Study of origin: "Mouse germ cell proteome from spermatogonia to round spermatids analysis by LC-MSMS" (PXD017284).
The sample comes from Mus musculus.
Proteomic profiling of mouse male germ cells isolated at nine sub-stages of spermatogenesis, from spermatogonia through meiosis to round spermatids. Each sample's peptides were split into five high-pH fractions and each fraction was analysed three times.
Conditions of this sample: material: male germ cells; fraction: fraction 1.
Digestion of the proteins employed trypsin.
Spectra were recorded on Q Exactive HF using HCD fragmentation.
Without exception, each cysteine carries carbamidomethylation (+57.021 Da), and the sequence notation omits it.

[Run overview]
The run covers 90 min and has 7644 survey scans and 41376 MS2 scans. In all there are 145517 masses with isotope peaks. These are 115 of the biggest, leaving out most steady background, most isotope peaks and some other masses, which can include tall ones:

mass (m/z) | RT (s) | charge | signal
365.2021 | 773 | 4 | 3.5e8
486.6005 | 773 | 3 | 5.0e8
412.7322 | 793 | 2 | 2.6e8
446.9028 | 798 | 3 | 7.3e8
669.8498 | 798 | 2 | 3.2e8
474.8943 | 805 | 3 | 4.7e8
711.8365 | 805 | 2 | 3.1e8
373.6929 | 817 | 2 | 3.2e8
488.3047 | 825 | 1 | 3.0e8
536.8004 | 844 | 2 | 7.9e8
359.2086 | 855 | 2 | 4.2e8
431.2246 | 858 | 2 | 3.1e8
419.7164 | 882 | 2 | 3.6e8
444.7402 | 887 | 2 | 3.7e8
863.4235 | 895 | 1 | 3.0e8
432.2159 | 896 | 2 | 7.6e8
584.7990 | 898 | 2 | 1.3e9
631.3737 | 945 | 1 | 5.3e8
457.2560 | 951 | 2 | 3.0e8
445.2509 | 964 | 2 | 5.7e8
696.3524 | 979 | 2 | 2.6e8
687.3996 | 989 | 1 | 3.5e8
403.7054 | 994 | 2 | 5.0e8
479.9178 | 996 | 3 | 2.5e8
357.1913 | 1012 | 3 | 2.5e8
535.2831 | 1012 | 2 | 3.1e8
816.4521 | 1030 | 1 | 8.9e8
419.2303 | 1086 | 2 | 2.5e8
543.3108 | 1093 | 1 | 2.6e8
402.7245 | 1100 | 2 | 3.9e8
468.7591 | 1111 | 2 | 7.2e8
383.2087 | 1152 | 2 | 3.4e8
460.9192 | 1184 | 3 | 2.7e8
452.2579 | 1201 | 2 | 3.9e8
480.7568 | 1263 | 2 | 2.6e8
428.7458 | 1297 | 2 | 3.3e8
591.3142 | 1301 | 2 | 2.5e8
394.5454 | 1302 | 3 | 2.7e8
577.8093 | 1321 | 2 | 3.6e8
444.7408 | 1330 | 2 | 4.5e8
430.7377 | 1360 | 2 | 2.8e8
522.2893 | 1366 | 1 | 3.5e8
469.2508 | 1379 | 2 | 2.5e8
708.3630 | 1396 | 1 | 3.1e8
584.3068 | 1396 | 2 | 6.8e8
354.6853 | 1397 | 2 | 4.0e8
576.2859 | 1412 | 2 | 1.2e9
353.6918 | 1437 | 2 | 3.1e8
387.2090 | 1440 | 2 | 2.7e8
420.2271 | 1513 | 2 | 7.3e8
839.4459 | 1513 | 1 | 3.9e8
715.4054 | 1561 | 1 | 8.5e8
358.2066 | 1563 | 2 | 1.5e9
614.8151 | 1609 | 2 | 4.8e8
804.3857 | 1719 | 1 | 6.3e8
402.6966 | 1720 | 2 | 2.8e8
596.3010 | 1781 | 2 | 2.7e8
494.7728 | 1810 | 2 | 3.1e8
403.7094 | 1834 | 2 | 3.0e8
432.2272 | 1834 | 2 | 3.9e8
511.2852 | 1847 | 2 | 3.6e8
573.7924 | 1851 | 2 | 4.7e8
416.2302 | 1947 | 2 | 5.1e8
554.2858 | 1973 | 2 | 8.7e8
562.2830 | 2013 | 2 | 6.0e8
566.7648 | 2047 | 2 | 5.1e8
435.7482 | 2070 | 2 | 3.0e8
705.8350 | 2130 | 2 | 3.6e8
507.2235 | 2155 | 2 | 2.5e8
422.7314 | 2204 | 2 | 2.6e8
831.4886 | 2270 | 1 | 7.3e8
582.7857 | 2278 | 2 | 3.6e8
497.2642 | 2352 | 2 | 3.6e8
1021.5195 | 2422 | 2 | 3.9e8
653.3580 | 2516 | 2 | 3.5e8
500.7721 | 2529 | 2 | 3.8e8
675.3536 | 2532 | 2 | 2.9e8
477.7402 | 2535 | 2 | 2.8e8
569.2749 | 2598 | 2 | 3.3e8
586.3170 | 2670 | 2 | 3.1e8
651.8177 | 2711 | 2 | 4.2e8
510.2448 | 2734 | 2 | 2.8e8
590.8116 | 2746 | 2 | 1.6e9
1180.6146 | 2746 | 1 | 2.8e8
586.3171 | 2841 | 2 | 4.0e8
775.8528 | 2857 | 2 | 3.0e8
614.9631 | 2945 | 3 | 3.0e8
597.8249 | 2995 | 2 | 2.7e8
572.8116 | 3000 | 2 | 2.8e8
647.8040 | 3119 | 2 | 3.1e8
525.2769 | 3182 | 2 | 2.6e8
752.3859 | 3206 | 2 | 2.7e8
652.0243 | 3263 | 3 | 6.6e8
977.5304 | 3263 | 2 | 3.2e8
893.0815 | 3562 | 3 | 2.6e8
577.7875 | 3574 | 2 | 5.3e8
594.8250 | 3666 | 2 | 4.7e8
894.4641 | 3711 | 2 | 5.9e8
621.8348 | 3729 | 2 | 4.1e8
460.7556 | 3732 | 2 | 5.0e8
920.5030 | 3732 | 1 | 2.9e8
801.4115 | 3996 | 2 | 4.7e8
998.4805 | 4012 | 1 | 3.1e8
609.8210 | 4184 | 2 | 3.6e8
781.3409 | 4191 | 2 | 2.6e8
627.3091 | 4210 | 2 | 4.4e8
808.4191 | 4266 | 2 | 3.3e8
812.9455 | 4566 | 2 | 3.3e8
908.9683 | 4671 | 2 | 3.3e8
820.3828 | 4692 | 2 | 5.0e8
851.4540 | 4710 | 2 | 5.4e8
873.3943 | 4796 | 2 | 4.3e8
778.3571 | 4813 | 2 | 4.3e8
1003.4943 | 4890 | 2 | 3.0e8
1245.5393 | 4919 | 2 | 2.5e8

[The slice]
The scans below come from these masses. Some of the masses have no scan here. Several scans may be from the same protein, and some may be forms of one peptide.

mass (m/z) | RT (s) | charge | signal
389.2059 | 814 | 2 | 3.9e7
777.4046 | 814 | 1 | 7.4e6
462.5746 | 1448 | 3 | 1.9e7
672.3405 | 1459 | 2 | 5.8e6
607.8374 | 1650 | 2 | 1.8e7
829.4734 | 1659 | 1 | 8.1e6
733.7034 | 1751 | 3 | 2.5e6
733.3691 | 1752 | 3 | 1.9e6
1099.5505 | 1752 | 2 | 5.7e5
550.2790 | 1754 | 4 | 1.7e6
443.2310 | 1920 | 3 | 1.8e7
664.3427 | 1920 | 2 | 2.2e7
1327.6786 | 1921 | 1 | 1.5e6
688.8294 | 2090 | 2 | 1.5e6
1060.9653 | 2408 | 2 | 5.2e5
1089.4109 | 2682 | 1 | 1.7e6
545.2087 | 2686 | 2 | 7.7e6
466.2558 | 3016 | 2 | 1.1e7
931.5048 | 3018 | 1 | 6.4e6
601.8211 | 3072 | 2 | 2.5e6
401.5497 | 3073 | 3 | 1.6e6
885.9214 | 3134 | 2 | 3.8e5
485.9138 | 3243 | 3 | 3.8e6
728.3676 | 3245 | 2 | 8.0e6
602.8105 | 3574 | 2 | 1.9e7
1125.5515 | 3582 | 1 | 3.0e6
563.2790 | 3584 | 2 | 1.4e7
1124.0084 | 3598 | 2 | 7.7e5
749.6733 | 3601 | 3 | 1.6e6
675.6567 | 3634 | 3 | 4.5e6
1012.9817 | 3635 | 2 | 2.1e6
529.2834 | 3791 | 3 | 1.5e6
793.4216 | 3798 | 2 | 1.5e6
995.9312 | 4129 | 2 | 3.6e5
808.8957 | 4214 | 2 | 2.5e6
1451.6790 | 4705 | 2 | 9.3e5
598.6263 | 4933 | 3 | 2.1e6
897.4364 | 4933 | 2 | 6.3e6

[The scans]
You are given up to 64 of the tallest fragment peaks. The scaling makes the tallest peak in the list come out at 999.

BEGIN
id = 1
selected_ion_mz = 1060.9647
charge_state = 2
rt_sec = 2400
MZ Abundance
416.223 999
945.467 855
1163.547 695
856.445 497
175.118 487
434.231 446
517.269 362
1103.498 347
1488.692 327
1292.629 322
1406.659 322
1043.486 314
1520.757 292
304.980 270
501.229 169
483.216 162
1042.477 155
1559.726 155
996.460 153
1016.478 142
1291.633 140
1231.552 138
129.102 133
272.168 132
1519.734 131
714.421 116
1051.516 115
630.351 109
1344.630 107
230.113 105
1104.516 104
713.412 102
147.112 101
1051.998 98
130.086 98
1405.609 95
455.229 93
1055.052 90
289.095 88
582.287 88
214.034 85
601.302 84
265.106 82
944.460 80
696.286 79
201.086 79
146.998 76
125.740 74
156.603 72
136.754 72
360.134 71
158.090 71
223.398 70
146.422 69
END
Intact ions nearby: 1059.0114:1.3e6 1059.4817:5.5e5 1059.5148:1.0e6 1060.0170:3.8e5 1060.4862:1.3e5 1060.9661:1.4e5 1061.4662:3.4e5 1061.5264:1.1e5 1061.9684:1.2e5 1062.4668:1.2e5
Possible peptides:
#1 TGDCQAGSLQSCPELTPGSR (0.99)
From: Chromatin assembly factor 1 subunit A (Chaf1a, Q9QWF0)
Labelled peaks:
y1	175.12
y4	416.22
y5	517.27
y6	630.35
y8	856.45
y9	1016.48
y10	1103.50
y11	1231.55
y12	1344.63
y14	1488.69
y15	1559.73
y1-NH3	158.09
Probably co-isolated: EATQAVLDKPETLSSDASTR, 2+, precursor 1060.02. Ions: b2 201.09, y4 434.23, b5 501.23, y11 1163.55, y12 1291.63, y13 1406.66

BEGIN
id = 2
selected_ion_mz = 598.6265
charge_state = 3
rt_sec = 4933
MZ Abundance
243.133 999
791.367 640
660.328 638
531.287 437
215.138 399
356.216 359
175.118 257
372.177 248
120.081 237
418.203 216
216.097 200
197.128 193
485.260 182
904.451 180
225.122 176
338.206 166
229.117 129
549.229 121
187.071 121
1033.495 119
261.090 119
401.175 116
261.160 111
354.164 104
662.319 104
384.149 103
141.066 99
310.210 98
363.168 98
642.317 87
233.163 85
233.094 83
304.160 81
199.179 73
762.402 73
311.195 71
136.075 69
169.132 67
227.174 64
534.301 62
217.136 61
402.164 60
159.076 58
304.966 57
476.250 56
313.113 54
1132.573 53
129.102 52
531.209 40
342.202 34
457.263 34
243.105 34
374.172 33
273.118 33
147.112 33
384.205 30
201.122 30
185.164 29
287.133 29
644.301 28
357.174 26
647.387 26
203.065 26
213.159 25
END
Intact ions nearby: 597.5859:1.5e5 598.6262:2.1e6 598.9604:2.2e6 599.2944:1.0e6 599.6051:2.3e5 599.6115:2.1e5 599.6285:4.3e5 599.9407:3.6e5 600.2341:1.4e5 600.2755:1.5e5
Possible peptides:
#1 ADSQFLVEIMEINER (0.99)
From: Iron-sulfur cluster co-chaperone protein HscB (Hscb, Q8K3A0)
Labelled peaks:
y1	175.12
y2	304.16
y3	418.20
y4	531.29
y5	660.33
y6	791.37
y7	904.45
y8	1033.50
y9	1132.57
b2	187.07
b4	402.16
b5	549.23
b6	662.32
y2-NH3	287.13
y3-NH3	401.18
y5-H2O	642.32
b4-H2O	384.15
b6-H2O	644.30
a2	159.08
int LV-CO	185.16
int VE-CO	201.12
int DS	203.07
int LV	213.16
int EI-CO	215.14
int SQ	216.10
int EI-H2O	225.12
int VE	229.12
int ME-CO	233.09
int FL-CO	233.16
int EI	243.13
int ME	261.09
int FL	261.16
int LVE	342.20
int EIN	357.17
int SQF	363.17
int EIM	374.17
int SQFL	476.25
imm(F)	120.08

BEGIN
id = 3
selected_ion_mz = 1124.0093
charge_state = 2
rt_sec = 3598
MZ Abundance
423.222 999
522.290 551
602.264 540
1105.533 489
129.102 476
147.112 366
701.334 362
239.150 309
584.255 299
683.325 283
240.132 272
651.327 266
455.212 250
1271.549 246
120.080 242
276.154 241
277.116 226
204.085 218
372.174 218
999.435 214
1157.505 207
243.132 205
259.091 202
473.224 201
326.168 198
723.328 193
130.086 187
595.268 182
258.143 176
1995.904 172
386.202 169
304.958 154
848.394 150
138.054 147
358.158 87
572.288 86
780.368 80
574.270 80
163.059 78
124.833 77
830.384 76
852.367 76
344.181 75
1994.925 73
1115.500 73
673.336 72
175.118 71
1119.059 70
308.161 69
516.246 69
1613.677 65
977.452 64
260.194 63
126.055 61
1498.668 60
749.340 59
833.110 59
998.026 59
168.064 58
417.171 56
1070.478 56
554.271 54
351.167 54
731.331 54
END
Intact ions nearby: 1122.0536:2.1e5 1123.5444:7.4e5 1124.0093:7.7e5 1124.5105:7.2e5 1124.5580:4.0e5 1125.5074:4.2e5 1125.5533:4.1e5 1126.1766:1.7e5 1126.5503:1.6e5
Possible peptides:
#1 QKEFTDNINSAFEQGDFEK (0.99)
From: Iron-sulfur cluster co-chaperone protein HscB (Hscb, Q8K3A0)
Labelled peaks:
y1	147.11
y2	276.15
y3	423.22
y5	595.27
y6	723.33
y7	852.37
y8	999.44
y9	1070.48
y10	1157.51
y11	1271.55
y13	1498.67
y14	1613.68
b3	386.20
b6	749.34
y1-H2O	129.10
y1-NH3	130.09
y2-H2O	258.14
b2-H2O	239.15
b2-NH3	240.13
b4-NH3	516.25
b6-H2O	731.33
precursor-NH3²⁺	1115.50
imm(F)	120.08

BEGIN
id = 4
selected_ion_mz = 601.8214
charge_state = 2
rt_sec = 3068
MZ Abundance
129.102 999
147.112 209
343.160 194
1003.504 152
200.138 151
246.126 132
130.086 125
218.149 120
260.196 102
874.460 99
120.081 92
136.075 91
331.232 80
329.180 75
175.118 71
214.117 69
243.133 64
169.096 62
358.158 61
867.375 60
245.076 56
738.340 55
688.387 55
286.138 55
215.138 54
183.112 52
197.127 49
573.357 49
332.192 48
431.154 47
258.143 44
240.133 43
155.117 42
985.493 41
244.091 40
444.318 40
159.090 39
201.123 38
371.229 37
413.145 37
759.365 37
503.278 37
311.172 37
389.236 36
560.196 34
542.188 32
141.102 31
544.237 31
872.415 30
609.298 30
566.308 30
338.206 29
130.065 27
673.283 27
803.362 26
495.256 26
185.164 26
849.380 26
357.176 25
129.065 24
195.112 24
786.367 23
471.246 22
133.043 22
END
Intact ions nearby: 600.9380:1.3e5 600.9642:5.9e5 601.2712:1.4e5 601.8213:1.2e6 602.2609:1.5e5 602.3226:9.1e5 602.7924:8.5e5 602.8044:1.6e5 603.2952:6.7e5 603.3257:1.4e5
Possible peptides:
#1 AKEWDELLAK (0.99)
From: Chromatin assembly factor 1 subunit A (Chaf1a, Q9QWF0)
Labelled peaks:
y1	147.11
y2	218.15
y3	331.23
y4	444.32
y5	573.36
y6	688.39
y7	874.46
y8	1003.50
y9²⁺	566.31
b2	200.14
b3	329.18
b7	872.42
b8	985.49
y1-H2O	129.10
y1-NH3	130.09
y2-NH3	201.12
b2-NH3	183.11
b3-H2O	311.17
int DEL	358.16
int EWD-H2O	413.15
int EWD	431.15
int DELL	471.25
int WDEL	544.24
int EWDE	560.20
imm(W)	159.09

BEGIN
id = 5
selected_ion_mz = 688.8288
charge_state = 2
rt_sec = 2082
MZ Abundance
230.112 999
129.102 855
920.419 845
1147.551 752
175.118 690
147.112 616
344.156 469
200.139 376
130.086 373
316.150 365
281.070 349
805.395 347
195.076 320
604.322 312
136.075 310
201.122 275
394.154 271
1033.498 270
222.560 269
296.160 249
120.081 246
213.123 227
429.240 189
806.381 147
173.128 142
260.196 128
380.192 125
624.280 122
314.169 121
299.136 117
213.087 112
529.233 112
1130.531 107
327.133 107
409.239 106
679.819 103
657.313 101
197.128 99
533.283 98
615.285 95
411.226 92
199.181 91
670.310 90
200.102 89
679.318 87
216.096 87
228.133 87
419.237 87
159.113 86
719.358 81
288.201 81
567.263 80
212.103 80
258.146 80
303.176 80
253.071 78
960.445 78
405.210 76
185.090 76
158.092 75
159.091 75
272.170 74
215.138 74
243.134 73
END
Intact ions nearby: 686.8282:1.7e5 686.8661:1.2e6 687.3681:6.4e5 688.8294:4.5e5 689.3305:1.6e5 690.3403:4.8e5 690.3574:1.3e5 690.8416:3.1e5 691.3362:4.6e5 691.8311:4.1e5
Possible peptides:
#1 TQNINSN(+0.98)ANMLR (0.75)
#2 TQNIN(+0.98)SNANMLR (0.20)
These differ only in where the modification sits.
From: Cytoskeleton-associated protein 5 (Ckap5, A2AGT5)
Labelled peaks (top candidate):
y1	175.12
y2	288.20
y3	419.24
y4	533.28
y5	604.32
y6	719.36
y7	806.38
y8	920.42
y9	1033.50
y10	1147.55
b2	230.11
b3	344.16
y1-NH3	158.09
y10-NH3	1130.53
b2-H2O	212.10
b2-NH3	213.09
b3-NH3	327.13
precursor-H2O²⁺	679.82

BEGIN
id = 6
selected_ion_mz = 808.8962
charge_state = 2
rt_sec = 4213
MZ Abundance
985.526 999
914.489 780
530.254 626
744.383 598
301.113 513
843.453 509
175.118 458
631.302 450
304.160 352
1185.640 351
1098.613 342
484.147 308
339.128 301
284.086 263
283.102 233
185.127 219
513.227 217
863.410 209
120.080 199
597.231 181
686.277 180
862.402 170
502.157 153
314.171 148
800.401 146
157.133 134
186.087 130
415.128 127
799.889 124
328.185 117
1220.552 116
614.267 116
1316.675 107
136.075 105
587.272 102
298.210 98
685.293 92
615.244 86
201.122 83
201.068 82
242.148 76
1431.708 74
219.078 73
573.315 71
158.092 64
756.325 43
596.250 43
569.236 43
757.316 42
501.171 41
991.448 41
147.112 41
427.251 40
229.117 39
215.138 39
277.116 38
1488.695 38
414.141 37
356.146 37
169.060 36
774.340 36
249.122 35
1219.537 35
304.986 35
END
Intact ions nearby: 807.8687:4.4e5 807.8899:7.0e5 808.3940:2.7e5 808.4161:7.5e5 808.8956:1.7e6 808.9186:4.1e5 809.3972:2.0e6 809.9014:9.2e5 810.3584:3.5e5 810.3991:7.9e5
Possible peptides:
#1 QGDMSLAAVLTPEER (0.99)
From: EPM2A-interacting protein 1 (Epm2aip1, Q8VEH5)
Labelled peaks:
y1	175.12
y2	304.16
y4	530.25
y5	631.30
y6	744.38
y7	843.45
y8	914.49
y9	985.53
y10	1098.61
y11	1185.64
y12	1316.68
y13	1431.71
b2	186.09
b3	301.11
b8	774.34
y4-NH3	513.23
b2-NH3	169.06
b3-H2O	283.10
b3-NH3	284.09
b4-H2O	414.14
b4-NH3	415.13
b5-H2O	501.17
b5-NH3	502.16
b6-NH3	615.24
b7-H2O	685.29
b7-NH3	686.28
b8-H2O	756.33
b8-NH3	757.32
a2	158.09
precursor-H2O²⁺	799.89
int LA-CO	157.13
int LA	185.13
int MS-H2O	201.07
int SL	201.12
int LT	215.14
int MS	219.08
int AAV	242.15
int PEE	356.15

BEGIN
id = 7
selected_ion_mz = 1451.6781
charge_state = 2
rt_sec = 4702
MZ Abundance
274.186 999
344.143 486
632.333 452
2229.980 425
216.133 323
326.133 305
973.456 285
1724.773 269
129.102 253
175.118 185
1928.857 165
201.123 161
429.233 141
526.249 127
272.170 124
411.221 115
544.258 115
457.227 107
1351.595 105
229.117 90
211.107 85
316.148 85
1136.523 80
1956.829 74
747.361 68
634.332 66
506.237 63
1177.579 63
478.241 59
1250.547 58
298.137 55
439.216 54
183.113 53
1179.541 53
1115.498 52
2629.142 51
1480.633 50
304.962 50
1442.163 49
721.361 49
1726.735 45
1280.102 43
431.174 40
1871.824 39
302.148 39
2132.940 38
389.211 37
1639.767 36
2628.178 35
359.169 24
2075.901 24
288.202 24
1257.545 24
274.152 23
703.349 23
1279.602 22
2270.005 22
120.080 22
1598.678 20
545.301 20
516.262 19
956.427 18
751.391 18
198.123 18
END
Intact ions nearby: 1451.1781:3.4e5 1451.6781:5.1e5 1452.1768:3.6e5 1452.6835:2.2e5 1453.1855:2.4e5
Possible peptides:
#1 EVDISKPGFGFPFETNYPEDSGVDVR selected as M+1 (0.99)
From: Ubiquitin carboxyl-terminal hydrolase 26 (Usp26, Q99MX1)
Labelled peaks:
y1	175.12
y2	274.19
y3	389.21
y5	545.30
y6	632.33
y7	747.36
y9	973.46
y10	1136.52
y11	1250.55
y12	1351.60
y13	1480.63
y15	1724.77
y16	1871.82
y17	1928.86
y18	2075.90
y19	2132.94
y20	2229.98
y20²⁺	1115.50
y21²⁺	1179.54
y23²⁺	1279.60
b2	229.12
b3	344.14
b4	457.23
b5	544.26
b11	1177.58
b20	2270.01
b24	2628.18
y9-NH3	956.43
b2-H2O	211.11
b3-H2O	326.13
b4-H2O	439.22
b5-H2O	526.25
b7-H2O	751.39
a2	201.12
a3	316.15
a4	429.23
a5	516.26
precursor-H2O²⁺	1442.16
int SK-H2O	198.12
int SK	216.13
int PGF	302.15
int PGFG	359.17
int PGFGF	506.24
imm(F)	120.08
y23²⁺ isotope	1280.10

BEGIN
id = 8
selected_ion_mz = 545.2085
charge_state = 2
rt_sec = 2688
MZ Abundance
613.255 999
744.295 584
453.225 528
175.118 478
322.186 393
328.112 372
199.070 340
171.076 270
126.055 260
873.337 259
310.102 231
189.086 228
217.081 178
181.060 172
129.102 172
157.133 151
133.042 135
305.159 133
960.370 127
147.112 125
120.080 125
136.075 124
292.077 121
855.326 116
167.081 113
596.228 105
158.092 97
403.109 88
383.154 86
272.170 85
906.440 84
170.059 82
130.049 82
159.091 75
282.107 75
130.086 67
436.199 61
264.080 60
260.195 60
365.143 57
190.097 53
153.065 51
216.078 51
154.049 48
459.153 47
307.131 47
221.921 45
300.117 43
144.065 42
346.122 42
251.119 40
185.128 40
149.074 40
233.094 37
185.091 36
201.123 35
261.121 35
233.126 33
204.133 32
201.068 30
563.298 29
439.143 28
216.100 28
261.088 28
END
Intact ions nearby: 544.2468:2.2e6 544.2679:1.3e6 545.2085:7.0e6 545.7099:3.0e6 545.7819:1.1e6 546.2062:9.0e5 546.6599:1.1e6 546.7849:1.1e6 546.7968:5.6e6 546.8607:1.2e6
Possible peptides:
#1 ESEMCMFR (0.99)
From: Ubiquitin carboxyl-terminal hydrolase 26 (Usp26, Q99MX1)
Labelled peaks:
y1	175.12
y2	322.19
y3	453.23
y4	613.26
y4²⁺	307.13
y5	744.30
y6	873.34
y7	960.37
b2	217.08
b3	346.12
y1-NH3	158.09
y2-NH3	305.16
y3-NH3	436.20
y4-NH3	596.23
y6-H2O	855.33
b2-H2O	199.07
b3-H2O	328.11
b4-H2O	459.15
a2	189.09
int EM-CO	233.09
int EM	261.09
int MC-CO	264.08
int MC	292.08
int CMF	439.14
imm(F)	120.08
imm(C(cam))	133.04

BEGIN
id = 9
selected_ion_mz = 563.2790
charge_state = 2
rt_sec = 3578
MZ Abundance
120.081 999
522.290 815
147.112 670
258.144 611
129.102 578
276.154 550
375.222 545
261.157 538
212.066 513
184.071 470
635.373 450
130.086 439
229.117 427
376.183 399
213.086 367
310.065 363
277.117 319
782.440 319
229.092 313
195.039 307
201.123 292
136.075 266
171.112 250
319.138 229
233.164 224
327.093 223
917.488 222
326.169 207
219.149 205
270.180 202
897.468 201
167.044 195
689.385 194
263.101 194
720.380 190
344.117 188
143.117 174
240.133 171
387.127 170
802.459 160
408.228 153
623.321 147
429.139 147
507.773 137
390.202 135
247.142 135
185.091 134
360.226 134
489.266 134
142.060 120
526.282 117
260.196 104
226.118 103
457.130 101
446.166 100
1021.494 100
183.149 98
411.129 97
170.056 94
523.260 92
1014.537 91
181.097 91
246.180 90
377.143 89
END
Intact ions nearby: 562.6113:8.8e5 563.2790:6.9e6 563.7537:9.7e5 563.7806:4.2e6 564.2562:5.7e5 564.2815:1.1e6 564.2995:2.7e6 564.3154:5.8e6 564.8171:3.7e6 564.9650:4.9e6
Possible peptides:
#1 NNDFLFVEK (0.99)
From: Ubiquitin carboxyl-terminal hydrolase 26 (Usp26, Q99MX1)
Labelled peaks:
y1	147.11
y2	276.15
y3	375.22
y4	522.29
y5	635.37
y6	782.44
y7	897.47
b2	229.09
b3	344.12
y1-H2O	129.10
y1-NH3	130.09
y2-H2O	258.14
b2-NH3	212.07
b3-NH3	327.09
int VE-CO	201.12
int FV-CO	219.15
int VE	229.12
int FL-CO	233.16
int FV	247.14
int FL	261.16
int DF	263.10
int LFV	360.23
int DFL	376.18
int NDF	377.14
int FLF	408.23
int LFVE	489.27
imm(F)	120.08

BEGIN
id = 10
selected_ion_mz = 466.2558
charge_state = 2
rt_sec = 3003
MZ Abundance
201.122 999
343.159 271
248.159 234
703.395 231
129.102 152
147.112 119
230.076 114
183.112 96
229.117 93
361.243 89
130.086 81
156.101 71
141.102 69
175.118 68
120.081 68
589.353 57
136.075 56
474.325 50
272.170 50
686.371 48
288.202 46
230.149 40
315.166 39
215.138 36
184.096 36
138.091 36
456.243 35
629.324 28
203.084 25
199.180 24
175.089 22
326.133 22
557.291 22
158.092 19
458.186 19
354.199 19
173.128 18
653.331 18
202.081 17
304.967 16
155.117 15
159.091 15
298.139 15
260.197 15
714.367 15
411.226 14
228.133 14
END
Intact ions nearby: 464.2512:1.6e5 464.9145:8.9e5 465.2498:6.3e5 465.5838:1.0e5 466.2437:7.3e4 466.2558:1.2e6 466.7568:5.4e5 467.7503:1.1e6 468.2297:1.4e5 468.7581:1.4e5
Possible peptides:
#1 DLNDLITK (0.99)
From: Ubiquitin carboxyl-terminal hydrolase 26 (Usp26, Q99MX1)
Labelled peaks:
y1	147.11
y2	248.16
y3	361.24
y4	474.33
y5	589.35
y6	703.40
b2	229.12
b3	343.16
b4	458.19
y1-H2O	129.10
y1-NH3	130.09
y2-H2O	230.15
y6-NH3	686.37
b3-NH3	326.13
a2	201.12
a3	315.17
int ND-CO	202.08
int IT	215.14
int LN	228.13
int ND	230.08
int LNDL	456.24

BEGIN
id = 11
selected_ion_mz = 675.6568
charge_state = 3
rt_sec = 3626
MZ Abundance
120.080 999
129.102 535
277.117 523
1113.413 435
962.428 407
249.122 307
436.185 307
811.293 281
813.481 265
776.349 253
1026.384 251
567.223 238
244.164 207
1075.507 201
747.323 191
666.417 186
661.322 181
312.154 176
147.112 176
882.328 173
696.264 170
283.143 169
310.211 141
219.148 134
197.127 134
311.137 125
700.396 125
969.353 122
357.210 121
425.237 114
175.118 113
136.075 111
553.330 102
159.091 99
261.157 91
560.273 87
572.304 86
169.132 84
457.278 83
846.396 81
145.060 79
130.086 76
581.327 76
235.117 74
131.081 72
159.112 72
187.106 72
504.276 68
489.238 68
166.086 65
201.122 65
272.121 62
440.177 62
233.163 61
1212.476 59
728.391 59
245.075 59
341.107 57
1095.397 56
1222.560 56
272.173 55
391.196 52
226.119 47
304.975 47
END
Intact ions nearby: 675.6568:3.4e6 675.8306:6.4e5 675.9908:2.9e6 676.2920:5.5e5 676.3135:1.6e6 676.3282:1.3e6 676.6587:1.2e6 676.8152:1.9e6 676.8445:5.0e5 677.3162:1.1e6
Possible peptides:
#1 IKDPVLFVSGSADEMCEK (0.99)
From: Testis-expressed protein 30 (Tex30, Q3TUU5)
Labelled peaks:
y1	147.11
y3	436.19
y4	567.22
y5	696.26
y6	811.29
y7	882.33
y8	969.35
y9	1026.38
y10	1113.41
y11	1212.48
b3	357.21
b5	553.33
b6	666.42
b7	813.48
y1-H2O	129.10
y1-NH3	130.09
y10-H2O	1095.40
int PVL	310.21
int DPV	312.15
int FVSG	391.20
int DPVL	425.24
int PVLF	457.28
imm(F)	120.08
Probably co-isolated: FEIWDTAGQER, 2+, precursor 676.31. Ions: y1 175.12, b2 277.12, y4 489.24, y5 560.27, y6 661.32, y7 776.35, y8 962.43, y9 1075.51

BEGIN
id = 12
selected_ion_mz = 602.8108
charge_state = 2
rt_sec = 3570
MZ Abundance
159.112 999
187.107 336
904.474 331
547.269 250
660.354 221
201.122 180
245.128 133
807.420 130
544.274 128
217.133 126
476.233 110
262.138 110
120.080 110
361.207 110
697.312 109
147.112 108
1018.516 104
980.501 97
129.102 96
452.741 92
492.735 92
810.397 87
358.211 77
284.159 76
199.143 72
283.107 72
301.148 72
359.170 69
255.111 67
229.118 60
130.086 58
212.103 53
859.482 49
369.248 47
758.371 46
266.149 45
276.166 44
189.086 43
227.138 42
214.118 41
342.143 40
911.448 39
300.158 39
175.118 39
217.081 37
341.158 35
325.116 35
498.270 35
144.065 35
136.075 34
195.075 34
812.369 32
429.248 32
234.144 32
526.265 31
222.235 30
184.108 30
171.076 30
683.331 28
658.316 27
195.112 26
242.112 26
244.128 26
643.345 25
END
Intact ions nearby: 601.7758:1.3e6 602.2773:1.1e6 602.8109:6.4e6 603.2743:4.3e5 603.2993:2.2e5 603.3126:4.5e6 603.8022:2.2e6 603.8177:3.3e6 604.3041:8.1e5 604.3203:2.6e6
Possible peptides:
#1 SVNPFLADVDK (0.99)
From: Cytoskeleton-associated protein 5 (Ckap5, A2AGT5)
Labelled peaks:
y1	147.11
y2	262.14
y3	361.21
y4	476.23
y5	547.27
y6	660.35
y7	807.42
y8	904.47
y8²⁺	452.74
y9	1018.52
b2	187.11
b3	301.15
y1-H2O	129.10
y1-NH3	130.09
y2-H2O	244.13
a2	159.11
int NP-CO	184.11
int NP	212.10
int VN	214.12
int PF-CO	217.13
int PF	245.13
int PFL	358.21
int NPF	359.17
int PFLA	429.25
int PFLAD	544.27
int PFLADV	643.35
imm(F)	120.08

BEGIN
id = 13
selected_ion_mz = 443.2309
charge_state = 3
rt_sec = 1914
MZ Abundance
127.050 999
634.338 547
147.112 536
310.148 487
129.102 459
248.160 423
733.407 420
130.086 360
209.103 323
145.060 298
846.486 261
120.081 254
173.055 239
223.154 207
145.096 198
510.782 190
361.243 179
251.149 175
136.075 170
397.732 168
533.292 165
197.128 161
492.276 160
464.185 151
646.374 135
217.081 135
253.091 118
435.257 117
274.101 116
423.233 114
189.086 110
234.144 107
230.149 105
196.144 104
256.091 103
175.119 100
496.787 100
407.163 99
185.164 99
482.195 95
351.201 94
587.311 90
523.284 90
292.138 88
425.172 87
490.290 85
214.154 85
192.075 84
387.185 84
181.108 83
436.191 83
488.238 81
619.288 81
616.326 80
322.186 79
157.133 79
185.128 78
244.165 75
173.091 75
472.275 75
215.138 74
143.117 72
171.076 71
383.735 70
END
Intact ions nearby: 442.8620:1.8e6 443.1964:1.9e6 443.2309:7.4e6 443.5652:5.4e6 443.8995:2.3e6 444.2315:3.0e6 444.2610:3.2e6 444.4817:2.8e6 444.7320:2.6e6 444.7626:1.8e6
Possible peptides:
#1 GDTAHIVGSELTK (0.99)
From: Ubiquitin carboxyl-terminal hydrolase 26 (Usp26, Q99MX1)
Labelled peaks:
y1	147.11
y2	248.16
y3	361.24
y4	490.29
y6	634.34
y7	733.41
y8	846.49
y9²⁺	492.28
b2	173.06
b3	274.10
b5	482.20
y1-H2O	129.10
y1-NH3	130.09
y2-H2O	230.15
y4-H2O	472.28
y6-H2O	616.33
b3-H2O	256.09
b5-H2O	464.19
a2	145.06
int TAH-H2O	292.14
int TAH	310.15
int AHI	322.19
int GSEL	387.19
int TAHI	423.23

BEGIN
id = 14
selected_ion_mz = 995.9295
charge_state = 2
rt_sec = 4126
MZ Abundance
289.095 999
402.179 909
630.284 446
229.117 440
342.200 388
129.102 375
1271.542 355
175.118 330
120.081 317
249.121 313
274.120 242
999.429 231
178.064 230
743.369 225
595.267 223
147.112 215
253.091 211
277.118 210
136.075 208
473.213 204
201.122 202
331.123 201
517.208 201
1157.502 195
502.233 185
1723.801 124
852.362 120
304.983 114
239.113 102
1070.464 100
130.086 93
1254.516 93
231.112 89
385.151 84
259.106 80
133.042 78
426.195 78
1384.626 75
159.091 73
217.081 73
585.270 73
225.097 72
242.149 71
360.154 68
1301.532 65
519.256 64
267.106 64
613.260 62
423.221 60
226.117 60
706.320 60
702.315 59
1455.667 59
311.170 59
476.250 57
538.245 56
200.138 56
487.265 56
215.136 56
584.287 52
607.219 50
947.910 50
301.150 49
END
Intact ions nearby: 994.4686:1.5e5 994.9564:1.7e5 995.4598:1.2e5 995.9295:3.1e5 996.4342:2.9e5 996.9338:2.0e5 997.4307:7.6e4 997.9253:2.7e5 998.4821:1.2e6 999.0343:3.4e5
Compared with scan 3, the neutral mass is about 256.16 Da lighter. The peaks in common include that scan's y1, y3, y5, y7, y8, y9, y10 and y11.
Possible peptides:
#1 EFTDNINSAFEQGDFEK (0.99)
From: Iron-sulfur cluster co-chaperone protein HscB (Hscb, Q8K3A0)
Labelled peaks:
y1	147.11
y3	423.22
y4	538.25
y5	595.27
y7	852.36
y8	999.43
y9	1070.46
y10	1157.50
y11	1271.54
y12	1384.63
b2	277.12
y1-H2O	129.10
y1-NH3	130.09
y11-NH3	1254.52
b2-H2O	259.11
b3-H2O	360.15
a2	249.12
int TDN	331.12
imm(F)	120.08

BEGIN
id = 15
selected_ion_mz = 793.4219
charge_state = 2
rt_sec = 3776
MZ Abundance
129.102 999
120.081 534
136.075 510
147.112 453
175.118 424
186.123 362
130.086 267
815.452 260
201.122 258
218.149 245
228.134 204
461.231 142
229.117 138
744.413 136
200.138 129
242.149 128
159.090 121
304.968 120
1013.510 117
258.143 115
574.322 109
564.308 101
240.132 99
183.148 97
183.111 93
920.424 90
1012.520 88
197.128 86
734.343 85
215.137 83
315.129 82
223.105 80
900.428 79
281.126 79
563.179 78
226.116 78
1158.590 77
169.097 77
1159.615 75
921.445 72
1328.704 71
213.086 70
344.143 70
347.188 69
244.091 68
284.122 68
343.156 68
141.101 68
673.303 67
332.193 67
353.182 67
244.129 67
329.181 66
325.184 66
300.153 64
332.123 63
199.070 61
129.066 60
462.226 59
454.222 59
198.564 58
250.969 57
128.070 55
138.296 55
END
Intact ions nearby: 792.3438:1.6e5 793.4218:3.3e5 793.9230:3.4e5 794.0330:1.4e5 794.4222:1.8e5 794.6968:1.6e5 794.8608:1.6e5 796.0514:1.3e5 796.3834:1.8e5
Possible peptides:
#1 KEGLDEVAGIINEAK (0.99)
From: Cytoskeleton-associated protein 5 (Ckap5, A2AGT5)
Labelled peaks:
y1	147.11
y2	218.15
y3	347.19
y4	461.23
y5	574.32
y7	744.41
y8	815.45
y11	1158.59
y13	1328.70
b2	258.14
b10	1012.52
y1-H2O	129.10
y1-NH3	130.09
y2-H2O	200.14
y2-NH3	201.12
y3-H2O	329.18
b2-H2O	240.13
int VAG	228.13
int AGI	242.15
int EGL	300.15
int NEA	315.13
int DEV	344.14

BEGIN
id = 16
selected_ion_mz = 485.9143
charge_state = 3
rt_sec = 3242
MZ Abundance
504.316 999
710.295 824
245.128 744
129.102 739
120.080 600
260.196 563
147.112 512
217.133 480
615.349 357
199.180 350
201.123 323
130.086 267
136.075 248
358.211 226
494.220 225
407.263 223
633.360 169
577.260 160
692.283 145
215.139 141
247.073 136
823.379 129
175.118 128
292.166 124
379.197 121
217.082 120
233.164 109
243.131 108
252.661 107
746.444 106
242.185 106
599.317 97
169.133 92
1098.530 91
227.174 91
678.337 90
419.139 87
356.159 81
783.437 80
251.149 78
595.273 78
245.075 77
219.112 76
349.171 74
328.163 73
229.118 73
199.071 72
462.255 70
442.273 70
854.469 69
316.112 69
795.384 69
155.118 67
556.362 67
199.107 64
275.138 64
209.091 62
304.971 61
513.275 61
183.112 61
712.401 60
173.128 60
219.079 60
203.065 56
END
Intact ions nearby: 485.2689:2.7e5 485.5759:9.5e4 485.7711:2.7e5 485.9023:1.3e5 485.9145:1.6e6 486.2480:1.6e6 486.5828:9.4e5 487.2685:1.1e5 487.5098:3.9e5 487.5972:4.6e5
Possible peptides:
#1 KYSDTDIEPFLK (0.99)
From: Cytoskeleton-associated protein 5 (Ckap5, A2AGT5)
Labelled peaks:
y1	147.11
y2	260.20
y3	407.26
y4	504.32
y4²⁺	252.66
y5	633.36
y6	746.44
b2	292.17
b3	379.20
b4	494.22
b5	595.27
b6	710.30
b7	823.38
y1-H2O	129.10
y1-NH3	130.09
y2-H2O	242.19
y5-H2O	615.35
b2-NH3	275.14
b5-H2O	577.26
b6-H2O	692.28
a7	795.38
int DT-H2O	199.07
int DI-CO	201.12
int SD	203.07
int IE-CO	215.14
int DT	217.08
int PF-CO	217.13
int DI	229.12
int IE	243.13
int PF	245.13
int PFL	358.21
int SDTD	419.14
imm(F)	120.08
imm(Y)	136.08

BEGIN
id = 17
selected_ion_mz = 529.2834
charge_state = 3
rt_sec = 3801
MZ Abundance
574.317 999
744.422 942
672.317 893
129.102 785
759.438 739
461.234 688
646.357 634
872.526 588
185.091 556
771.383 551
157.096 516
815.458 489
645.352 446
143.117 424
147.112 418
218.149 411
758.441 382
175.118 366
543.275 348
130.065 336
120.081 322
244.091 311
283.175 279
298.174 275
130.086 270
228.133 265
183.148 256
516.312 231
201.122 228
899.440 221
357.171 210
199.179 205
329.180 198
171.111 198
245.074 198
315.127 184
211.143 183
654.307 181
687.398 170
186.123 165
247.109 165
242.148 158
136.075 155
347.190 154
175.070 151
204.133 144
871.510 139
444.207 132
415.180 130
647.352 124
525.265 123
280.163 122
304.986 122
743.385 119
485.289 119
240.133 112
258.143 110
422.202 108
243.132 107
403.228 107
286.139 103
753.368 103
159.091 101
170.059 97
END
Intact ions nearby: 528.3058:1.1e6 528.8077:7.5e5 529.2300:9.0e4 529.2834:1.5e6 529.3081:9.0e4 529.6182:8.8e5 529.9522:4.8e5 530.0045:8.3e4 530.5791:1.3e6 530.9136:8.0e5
The same neutral mass as scan 15, at another charge and at about the same time. Shared peaks include that scan's b2, y1, y2, y3, y4, y5, y7 and y8.
Possible peptides:
#1 KEGLDEVAGIINEAK (0.99)
From: Cytoskeleton-associated protein 5 (Ckap5, A2AGT5)
Labelled peaks:
y1	147.11
y2	218.15
y3	347.19
y4	461.23
y5	574.32
y6	687.40
y7	744.42
y8	815.46
b2	258.14
b5	543.28
b6	672.32
b7	771.38
b9	899.44
y1-H2O	129.10
y1-NH3	130.09
y2-NH3	201.12
y3-H2O	329.18
y4-NH3	444.21
b2-H2O	240.13
b5-H2O	525.27
b6-H2O	654.31
b7-H2O	753.37
a7	743.39
int GL-CO	143.12
int GL	171.11
int IN	228.13
int AGI	242.15
int NE	244.09
int DE	245.07
int GLD	286.14
int NEA	315.13
int EGLD	415.18

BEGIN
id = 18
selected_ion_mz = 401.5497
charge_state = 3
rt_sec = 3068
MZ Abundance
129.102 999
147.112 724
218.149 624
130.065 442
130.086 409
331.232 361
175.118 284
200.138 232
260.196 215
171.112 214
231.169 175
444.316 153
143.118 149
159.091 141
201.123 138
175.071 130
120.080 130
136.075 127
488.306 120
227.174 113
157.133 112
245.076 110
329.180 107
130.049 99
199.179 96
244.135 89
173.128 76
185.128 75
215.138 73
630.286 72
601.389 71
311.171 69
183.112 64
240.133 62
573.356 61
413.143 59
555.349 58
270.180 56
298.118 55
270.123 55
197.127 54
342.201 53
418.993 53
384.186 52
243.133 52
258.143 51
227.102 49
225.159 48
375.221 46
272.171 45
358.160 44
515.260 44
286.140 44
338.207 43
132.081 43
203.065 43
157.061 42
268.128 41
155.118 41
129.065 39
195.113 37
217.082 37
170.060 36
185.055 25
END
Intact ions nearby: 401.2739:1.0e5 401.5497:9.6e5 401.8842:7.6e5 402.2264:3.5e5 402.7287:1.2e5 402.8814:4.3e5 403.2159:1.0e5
Same neutral mass as scan 4, in a different charge state and at about the same time. Recurring here: scan 4's b2, b3, y1, y2, y3, y4 and y5.
Possible peptides:
#1 AKEWDELLAK (0.99)
From: Chromatin assembly factor 1 subunit A (Chaf1a, Q9QWF0)
Labelled peaks:
y1	147.11
y2	218.15
y3	331.23
y4	444.32
y5	573.36
b2	200.14
b3	329.18
b4	515.26
b5	630.29
y1-H2O	129.10
y1-NH3	130.09
y2-NH3	201.12
y5-H2O	555.35
b2-NH3	183.11
b3-H2O	311.17
int DEL	358.16
imm(W)	159.09

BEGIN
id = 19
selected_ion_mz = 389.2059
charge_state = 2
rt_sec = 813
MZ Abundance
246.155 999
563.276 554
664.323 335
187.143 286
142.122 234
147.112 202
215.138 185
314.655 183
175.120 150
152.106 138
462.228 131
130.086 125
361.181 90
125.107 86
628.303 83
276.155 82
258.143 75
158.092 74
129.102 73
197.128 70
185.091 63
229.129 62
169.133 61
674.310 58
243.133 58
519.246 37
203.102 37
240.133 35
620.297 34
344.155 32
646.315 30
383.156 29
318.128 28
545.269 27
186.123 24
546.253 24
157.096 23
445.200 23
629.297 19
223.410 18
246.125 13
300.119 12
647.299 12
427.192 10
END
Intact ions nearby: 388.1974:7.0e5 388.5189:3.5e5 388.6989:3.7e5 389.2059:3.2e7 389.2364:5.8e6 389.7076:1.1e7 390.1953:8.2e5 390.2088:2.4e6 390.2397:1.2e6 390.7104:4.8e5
Possible peptides:
#1 LTTTDAR (0.99)
From: Ubiquitin carboxyl-terminal hydrolase 26 (Usp26, Q99MX1)
Labelled peaks:
y1	175.12
y2	246.16
y3	361.18
y4	462.23
y5	563.28
y6	664.32
b2	215.14
y1-NH3	158.09
y2-NH3	229.13
y3-NH3	344.16
y4-NH3	445.20
y5-H2O	545.27
y5-NH3	546.25
y6-H2O	646.32
y6-NH3	647.30
b2-H2O	197.13
a2	187.14
int TT-H2O	185.09
int TT	203.10
int TTD-H2O	300.12
int TTD	318.13

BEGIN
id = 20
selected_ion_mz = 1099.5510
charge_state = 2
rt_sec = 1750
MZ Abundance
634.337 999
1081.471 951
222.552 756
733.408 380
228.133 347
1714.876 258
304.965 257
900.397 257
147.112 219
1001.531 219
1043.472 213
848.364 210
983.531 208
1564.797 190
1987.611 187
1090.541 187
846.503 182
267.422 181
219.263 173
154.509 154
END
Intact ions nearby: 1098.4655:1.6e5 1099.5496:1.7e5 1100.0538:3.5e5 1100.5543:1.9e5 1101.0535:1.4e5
Compared with scan 13, the neutral mass is about 870.42 Da heavier. Recurring here: that scan's y1, y6 and y7. Shifted by that mass: that scan's b2 to 1043.47 (b10 here).
Possible peptides:
#1 VQQENSGKGDTAHIVGSELTK (0.90)
From: Ubiquitin carboxyl-terminal hydrolase 26 (Usp26, Q99MX1)
Labelled peaks:
y1	147.11
y6	634.34
y7	733.41
b2	228.13
b10	1043.47
precursor-H2O²⁺	1090.54

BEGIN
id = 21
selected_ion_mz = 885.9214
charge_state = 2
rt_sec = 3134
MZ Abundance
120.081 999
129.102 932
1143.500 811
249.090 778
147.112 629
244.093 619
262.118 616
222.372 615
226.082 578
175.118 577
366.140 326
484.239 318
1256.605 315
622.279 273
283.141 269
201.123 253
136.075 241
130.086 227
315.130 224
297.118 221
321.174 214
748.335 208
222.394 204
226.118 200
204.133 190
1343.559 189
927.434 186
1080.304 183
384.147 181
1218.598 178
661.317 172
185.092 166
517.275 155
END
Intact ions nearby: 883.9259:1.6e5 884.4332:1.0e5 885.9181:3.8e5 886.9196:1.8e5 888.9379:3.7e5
Possible peptides:
#1 ENASLLSESDIQYSSK (0.99)
From: 5'-3' DNA helicase ZGRF1 (Zgrf1, Q0VGT4)
Labelled peaks:
y1	147.11
y3	321.17
y4	484.24
y8	927.43
y10	1143.50
y11	1256.61
b2	244.09
b3	315.13
y1-H2O	129.10
y1-NH3	130.09
b2-H2O	226.08
b3-H2O	297.12
b4-H2O	384.15
imm(Y)	136.08

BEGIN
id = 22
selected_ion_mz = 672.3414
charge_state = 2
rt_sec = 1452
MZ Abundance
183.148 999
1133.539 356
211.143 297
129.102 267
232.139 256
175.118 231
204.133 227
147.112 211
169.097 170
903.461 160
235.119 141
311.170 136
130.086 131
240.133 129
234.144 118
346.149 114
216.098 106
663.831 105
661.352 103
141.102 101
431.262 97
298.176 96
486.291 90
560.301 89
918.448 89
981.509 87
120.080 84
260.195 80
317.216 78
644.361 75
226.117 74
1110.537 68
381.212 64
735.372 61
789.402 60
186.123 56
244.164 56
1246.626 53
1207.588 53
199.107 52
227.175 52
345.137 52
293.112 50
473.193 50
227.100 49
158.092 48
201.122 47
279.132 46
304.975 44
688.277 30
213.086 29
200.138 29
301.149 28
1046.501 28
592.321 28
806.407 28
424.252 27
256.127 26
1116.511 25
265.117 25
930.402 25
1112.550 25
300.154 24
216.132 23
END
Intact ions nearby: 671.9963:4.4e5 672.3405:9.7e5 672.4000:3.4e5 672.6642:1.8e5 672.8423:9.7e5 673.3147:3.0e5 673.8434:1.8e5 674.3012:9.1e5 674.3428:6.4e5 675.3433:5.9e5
Possible peptides:
#1 PISQEQTENLGK (0.99)
From: Ubiquitin carboxyl-terminal hydrolase 26 (Usp26, Q99MX1)
Labelled peaks:
y1	147.11
y2	204.13
y3	317.22
y4	431.26
y5	560.30
y6	661.35
y7	789.40
y8	918.45
y9	1046.50
y10	1133.54
y11	1246.63
b2	211.14
b3	298.18
y1-H2O	129.10
y1-NH3	130.09
y2-H2O	186.12
y10-NH3	1116.51
a2	183.15
precursor-NH3²⁺	663.83
int IS	201.12
int SQ	216.10
int SQE	345.14
int SQEQ	473.19

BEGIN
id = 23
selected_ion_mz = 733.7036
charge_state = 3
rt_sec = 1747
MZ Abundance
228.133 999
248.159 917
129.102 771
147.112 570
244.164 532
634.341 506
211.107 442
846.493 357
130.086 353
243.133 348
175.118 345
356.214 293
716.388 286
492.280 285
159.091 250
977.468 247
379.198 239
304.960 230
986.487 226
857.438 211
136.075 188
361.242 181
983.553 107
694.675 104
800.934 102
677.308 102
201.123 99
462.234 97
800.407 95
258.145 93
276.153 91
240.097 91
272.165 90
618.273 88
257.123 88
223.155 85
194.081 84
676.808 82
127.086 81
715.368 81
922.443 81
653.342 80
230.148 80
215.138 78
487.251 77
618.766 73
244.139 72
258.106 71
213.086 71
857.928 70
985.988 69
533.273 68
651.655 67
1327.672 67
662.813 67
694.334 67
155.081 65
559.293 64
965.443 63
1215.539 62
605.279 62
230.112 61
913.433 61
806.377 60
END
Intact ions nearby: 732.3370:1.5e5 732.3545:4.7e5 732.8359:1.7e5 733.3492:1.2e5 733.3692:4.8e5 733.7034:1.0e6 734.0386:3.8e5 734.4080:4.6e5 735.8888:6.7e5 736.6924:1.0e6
Possible peptides:
#1 VQQENSGKGDTAHIVGSELTK selected as M+1 (0.99)
From: Ubiquitin carboxyl-terminal hydrolase 26 (Usp26, Q99MX1)
Labelled peaks:
y1	147.11
y2	248.16
y3	361.24
y6	634.34
y8	846.49
y9	983.55
y9²⁺	492.28
y13	1327.67
y16²⁺	800.41
y17²⁺	857.44
y19²⁺	985.99
b2	228.13
b12	1215.54
b13²⁺	676.81
y1-H2O	129.10
y1-NH3	130.09
y2-H2O	230.15
y7-NH3	716.39
y18-NH3²⁺	913.43
y19-NH3²⁺	977.47
b2-NH3	211.11
int LT	215.14
int QE-CO	230.11
int QE-H2O	240.10
int EL	243.13
int QQ	257.12
int QE	258.11
b13²⁺ isotope	677.31
y19²⁺ isotope	986.49

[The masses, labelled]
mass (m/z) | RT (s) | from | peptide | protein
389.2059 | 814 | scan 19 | LTTTDAR | Usp26
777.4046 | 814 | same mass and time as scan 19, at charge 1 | LTTTDAR | Usp26
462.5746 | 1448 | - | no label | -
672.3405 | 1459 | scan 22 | PISQEQTENLGK | Usp26
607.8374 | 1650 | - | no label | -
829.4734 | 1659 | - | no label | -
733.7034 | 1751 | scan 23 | VQQENSGKGDTAHIVGSELTK selected as M+1 | Usp26
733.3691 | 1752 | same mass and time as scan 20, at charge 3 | VQQENSGKGDTAHIVGSELTK | Usp26
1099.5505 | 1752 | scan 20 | VQQENSGKGDTAHIVGSELTK | Usp26
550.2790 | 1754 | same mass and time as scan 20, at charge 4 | VQQENSGKGDTAHIVGSELTK | Usp26
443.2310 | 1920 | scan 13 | GDTAHIVGSELTK | Usp26
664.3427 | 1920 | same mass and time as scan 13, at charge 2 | GDTAHIVGSELTK | Usp26
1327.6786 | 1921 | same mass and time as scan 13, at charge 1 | GDTAHIVGSELTK | Usp26
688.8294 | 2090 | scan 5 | TQNINSN(+0.98)ANMLR (site uncertain) | Ckap5
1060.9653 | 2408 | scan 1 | TGDCQAGSLQSCPELTPGSR | Chaf1a
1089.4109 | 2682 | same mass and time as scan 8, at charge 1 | ESEMCMFR | Usp26
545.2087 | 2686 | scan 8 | ESEMCMFR | Usp26
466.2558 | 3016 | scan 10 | DLNDLITK | Usp26
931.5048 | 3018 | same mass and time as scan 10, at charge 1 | DLNDLITK | Usp26
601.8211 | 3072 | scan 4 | AKEWDELLAK | Chaf1a
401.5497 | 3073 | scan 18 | AKEWDELLAK | Chaf1a
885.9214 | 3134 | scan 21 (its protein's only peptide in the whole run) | ENASLLSESDIQYSSK | Zgrf1 (rests on one peptide)
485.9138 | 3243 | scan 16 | KYSDTDIEPFLK | Ckap5
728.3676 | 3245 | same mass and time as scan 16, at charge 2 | KYSDTDIEPFLK | Ckap5
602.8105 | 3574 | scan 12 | SVNPFLADVDK | Ckap5
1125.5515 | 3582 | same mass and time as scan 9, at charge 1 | NNDFLFVEK | Usp26
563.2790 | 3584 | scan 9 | NNDFLFVEK | Usp26
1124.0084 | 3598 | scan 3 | QKEFTDNINSAFEQGDFEK | Hscb
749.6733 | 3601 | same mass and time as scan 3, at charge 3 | QKEFTDNINSAFEQGDFEK | Hscb
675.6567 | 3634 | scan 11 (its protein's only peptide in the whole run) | IKDPVLFVSGSADEMCEK | Tex30 (rests on one peptide)
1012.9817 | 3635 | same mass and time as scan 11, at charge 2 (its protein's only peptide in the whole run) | IKDPVLFVSGSADEMCEK | Tex30 (rests on one peptide)
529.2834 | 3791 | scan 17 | KEGLDEVAGIINEAK | Ckap5
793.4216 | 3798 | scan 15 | KEGLDEVAGIINEAK | Ckap5
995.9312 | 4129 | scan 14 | EFTDNINSAFEQGDFEK | Hscb
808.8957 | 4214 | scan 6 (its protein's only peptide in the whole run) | QGDMSLAAVLTPEER | Epm2aip1 (rests on one peptide)
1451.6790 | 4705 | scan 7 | EVDISKPGFGFPFETNYPEDSGVDVR selected as M+1 | Usp26
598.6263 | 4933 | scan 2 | ADSQFLVEIMEINER | Hscb
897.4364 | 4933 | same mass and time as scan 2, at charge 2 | ADSQFLVEIMEINER | Hscb

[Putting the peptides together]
- Scans 1, 4 and 18: 2 peptides of Chromatin assembly factor 1 subunit A (Chaf1a, Q9QWF0). These scans cover residues 180-199 and 644-653 of its 911 residues.
- Scans 2, 3 and 14: 3 peptides of Iron-sulfur cluster co-chaperone protein HscB (Hscb, Q8K3A0). These scans cover residues 156-170 and 191-209 of its 234 residues.
- Scans 5, 12, 15, 16 and 17: 4 peptides of Cytoskeleton-associated protein 5 (Ckap5, A2AGT5). These scans cover residues 474-484, 878-892, 1442-1453 and 1859-1870 of its 2032 residues.
- Scans 7, 8, 9, 10, 13, 19, 20, 22 and 23: 8 peptides of Ubiquitin carboxyl-terminal hydrolase 26 (Usp26, Q99MX1). These scans cover residues 77-92, 144-151, 219-252, 616-636 and 691-702 of its 835 residues.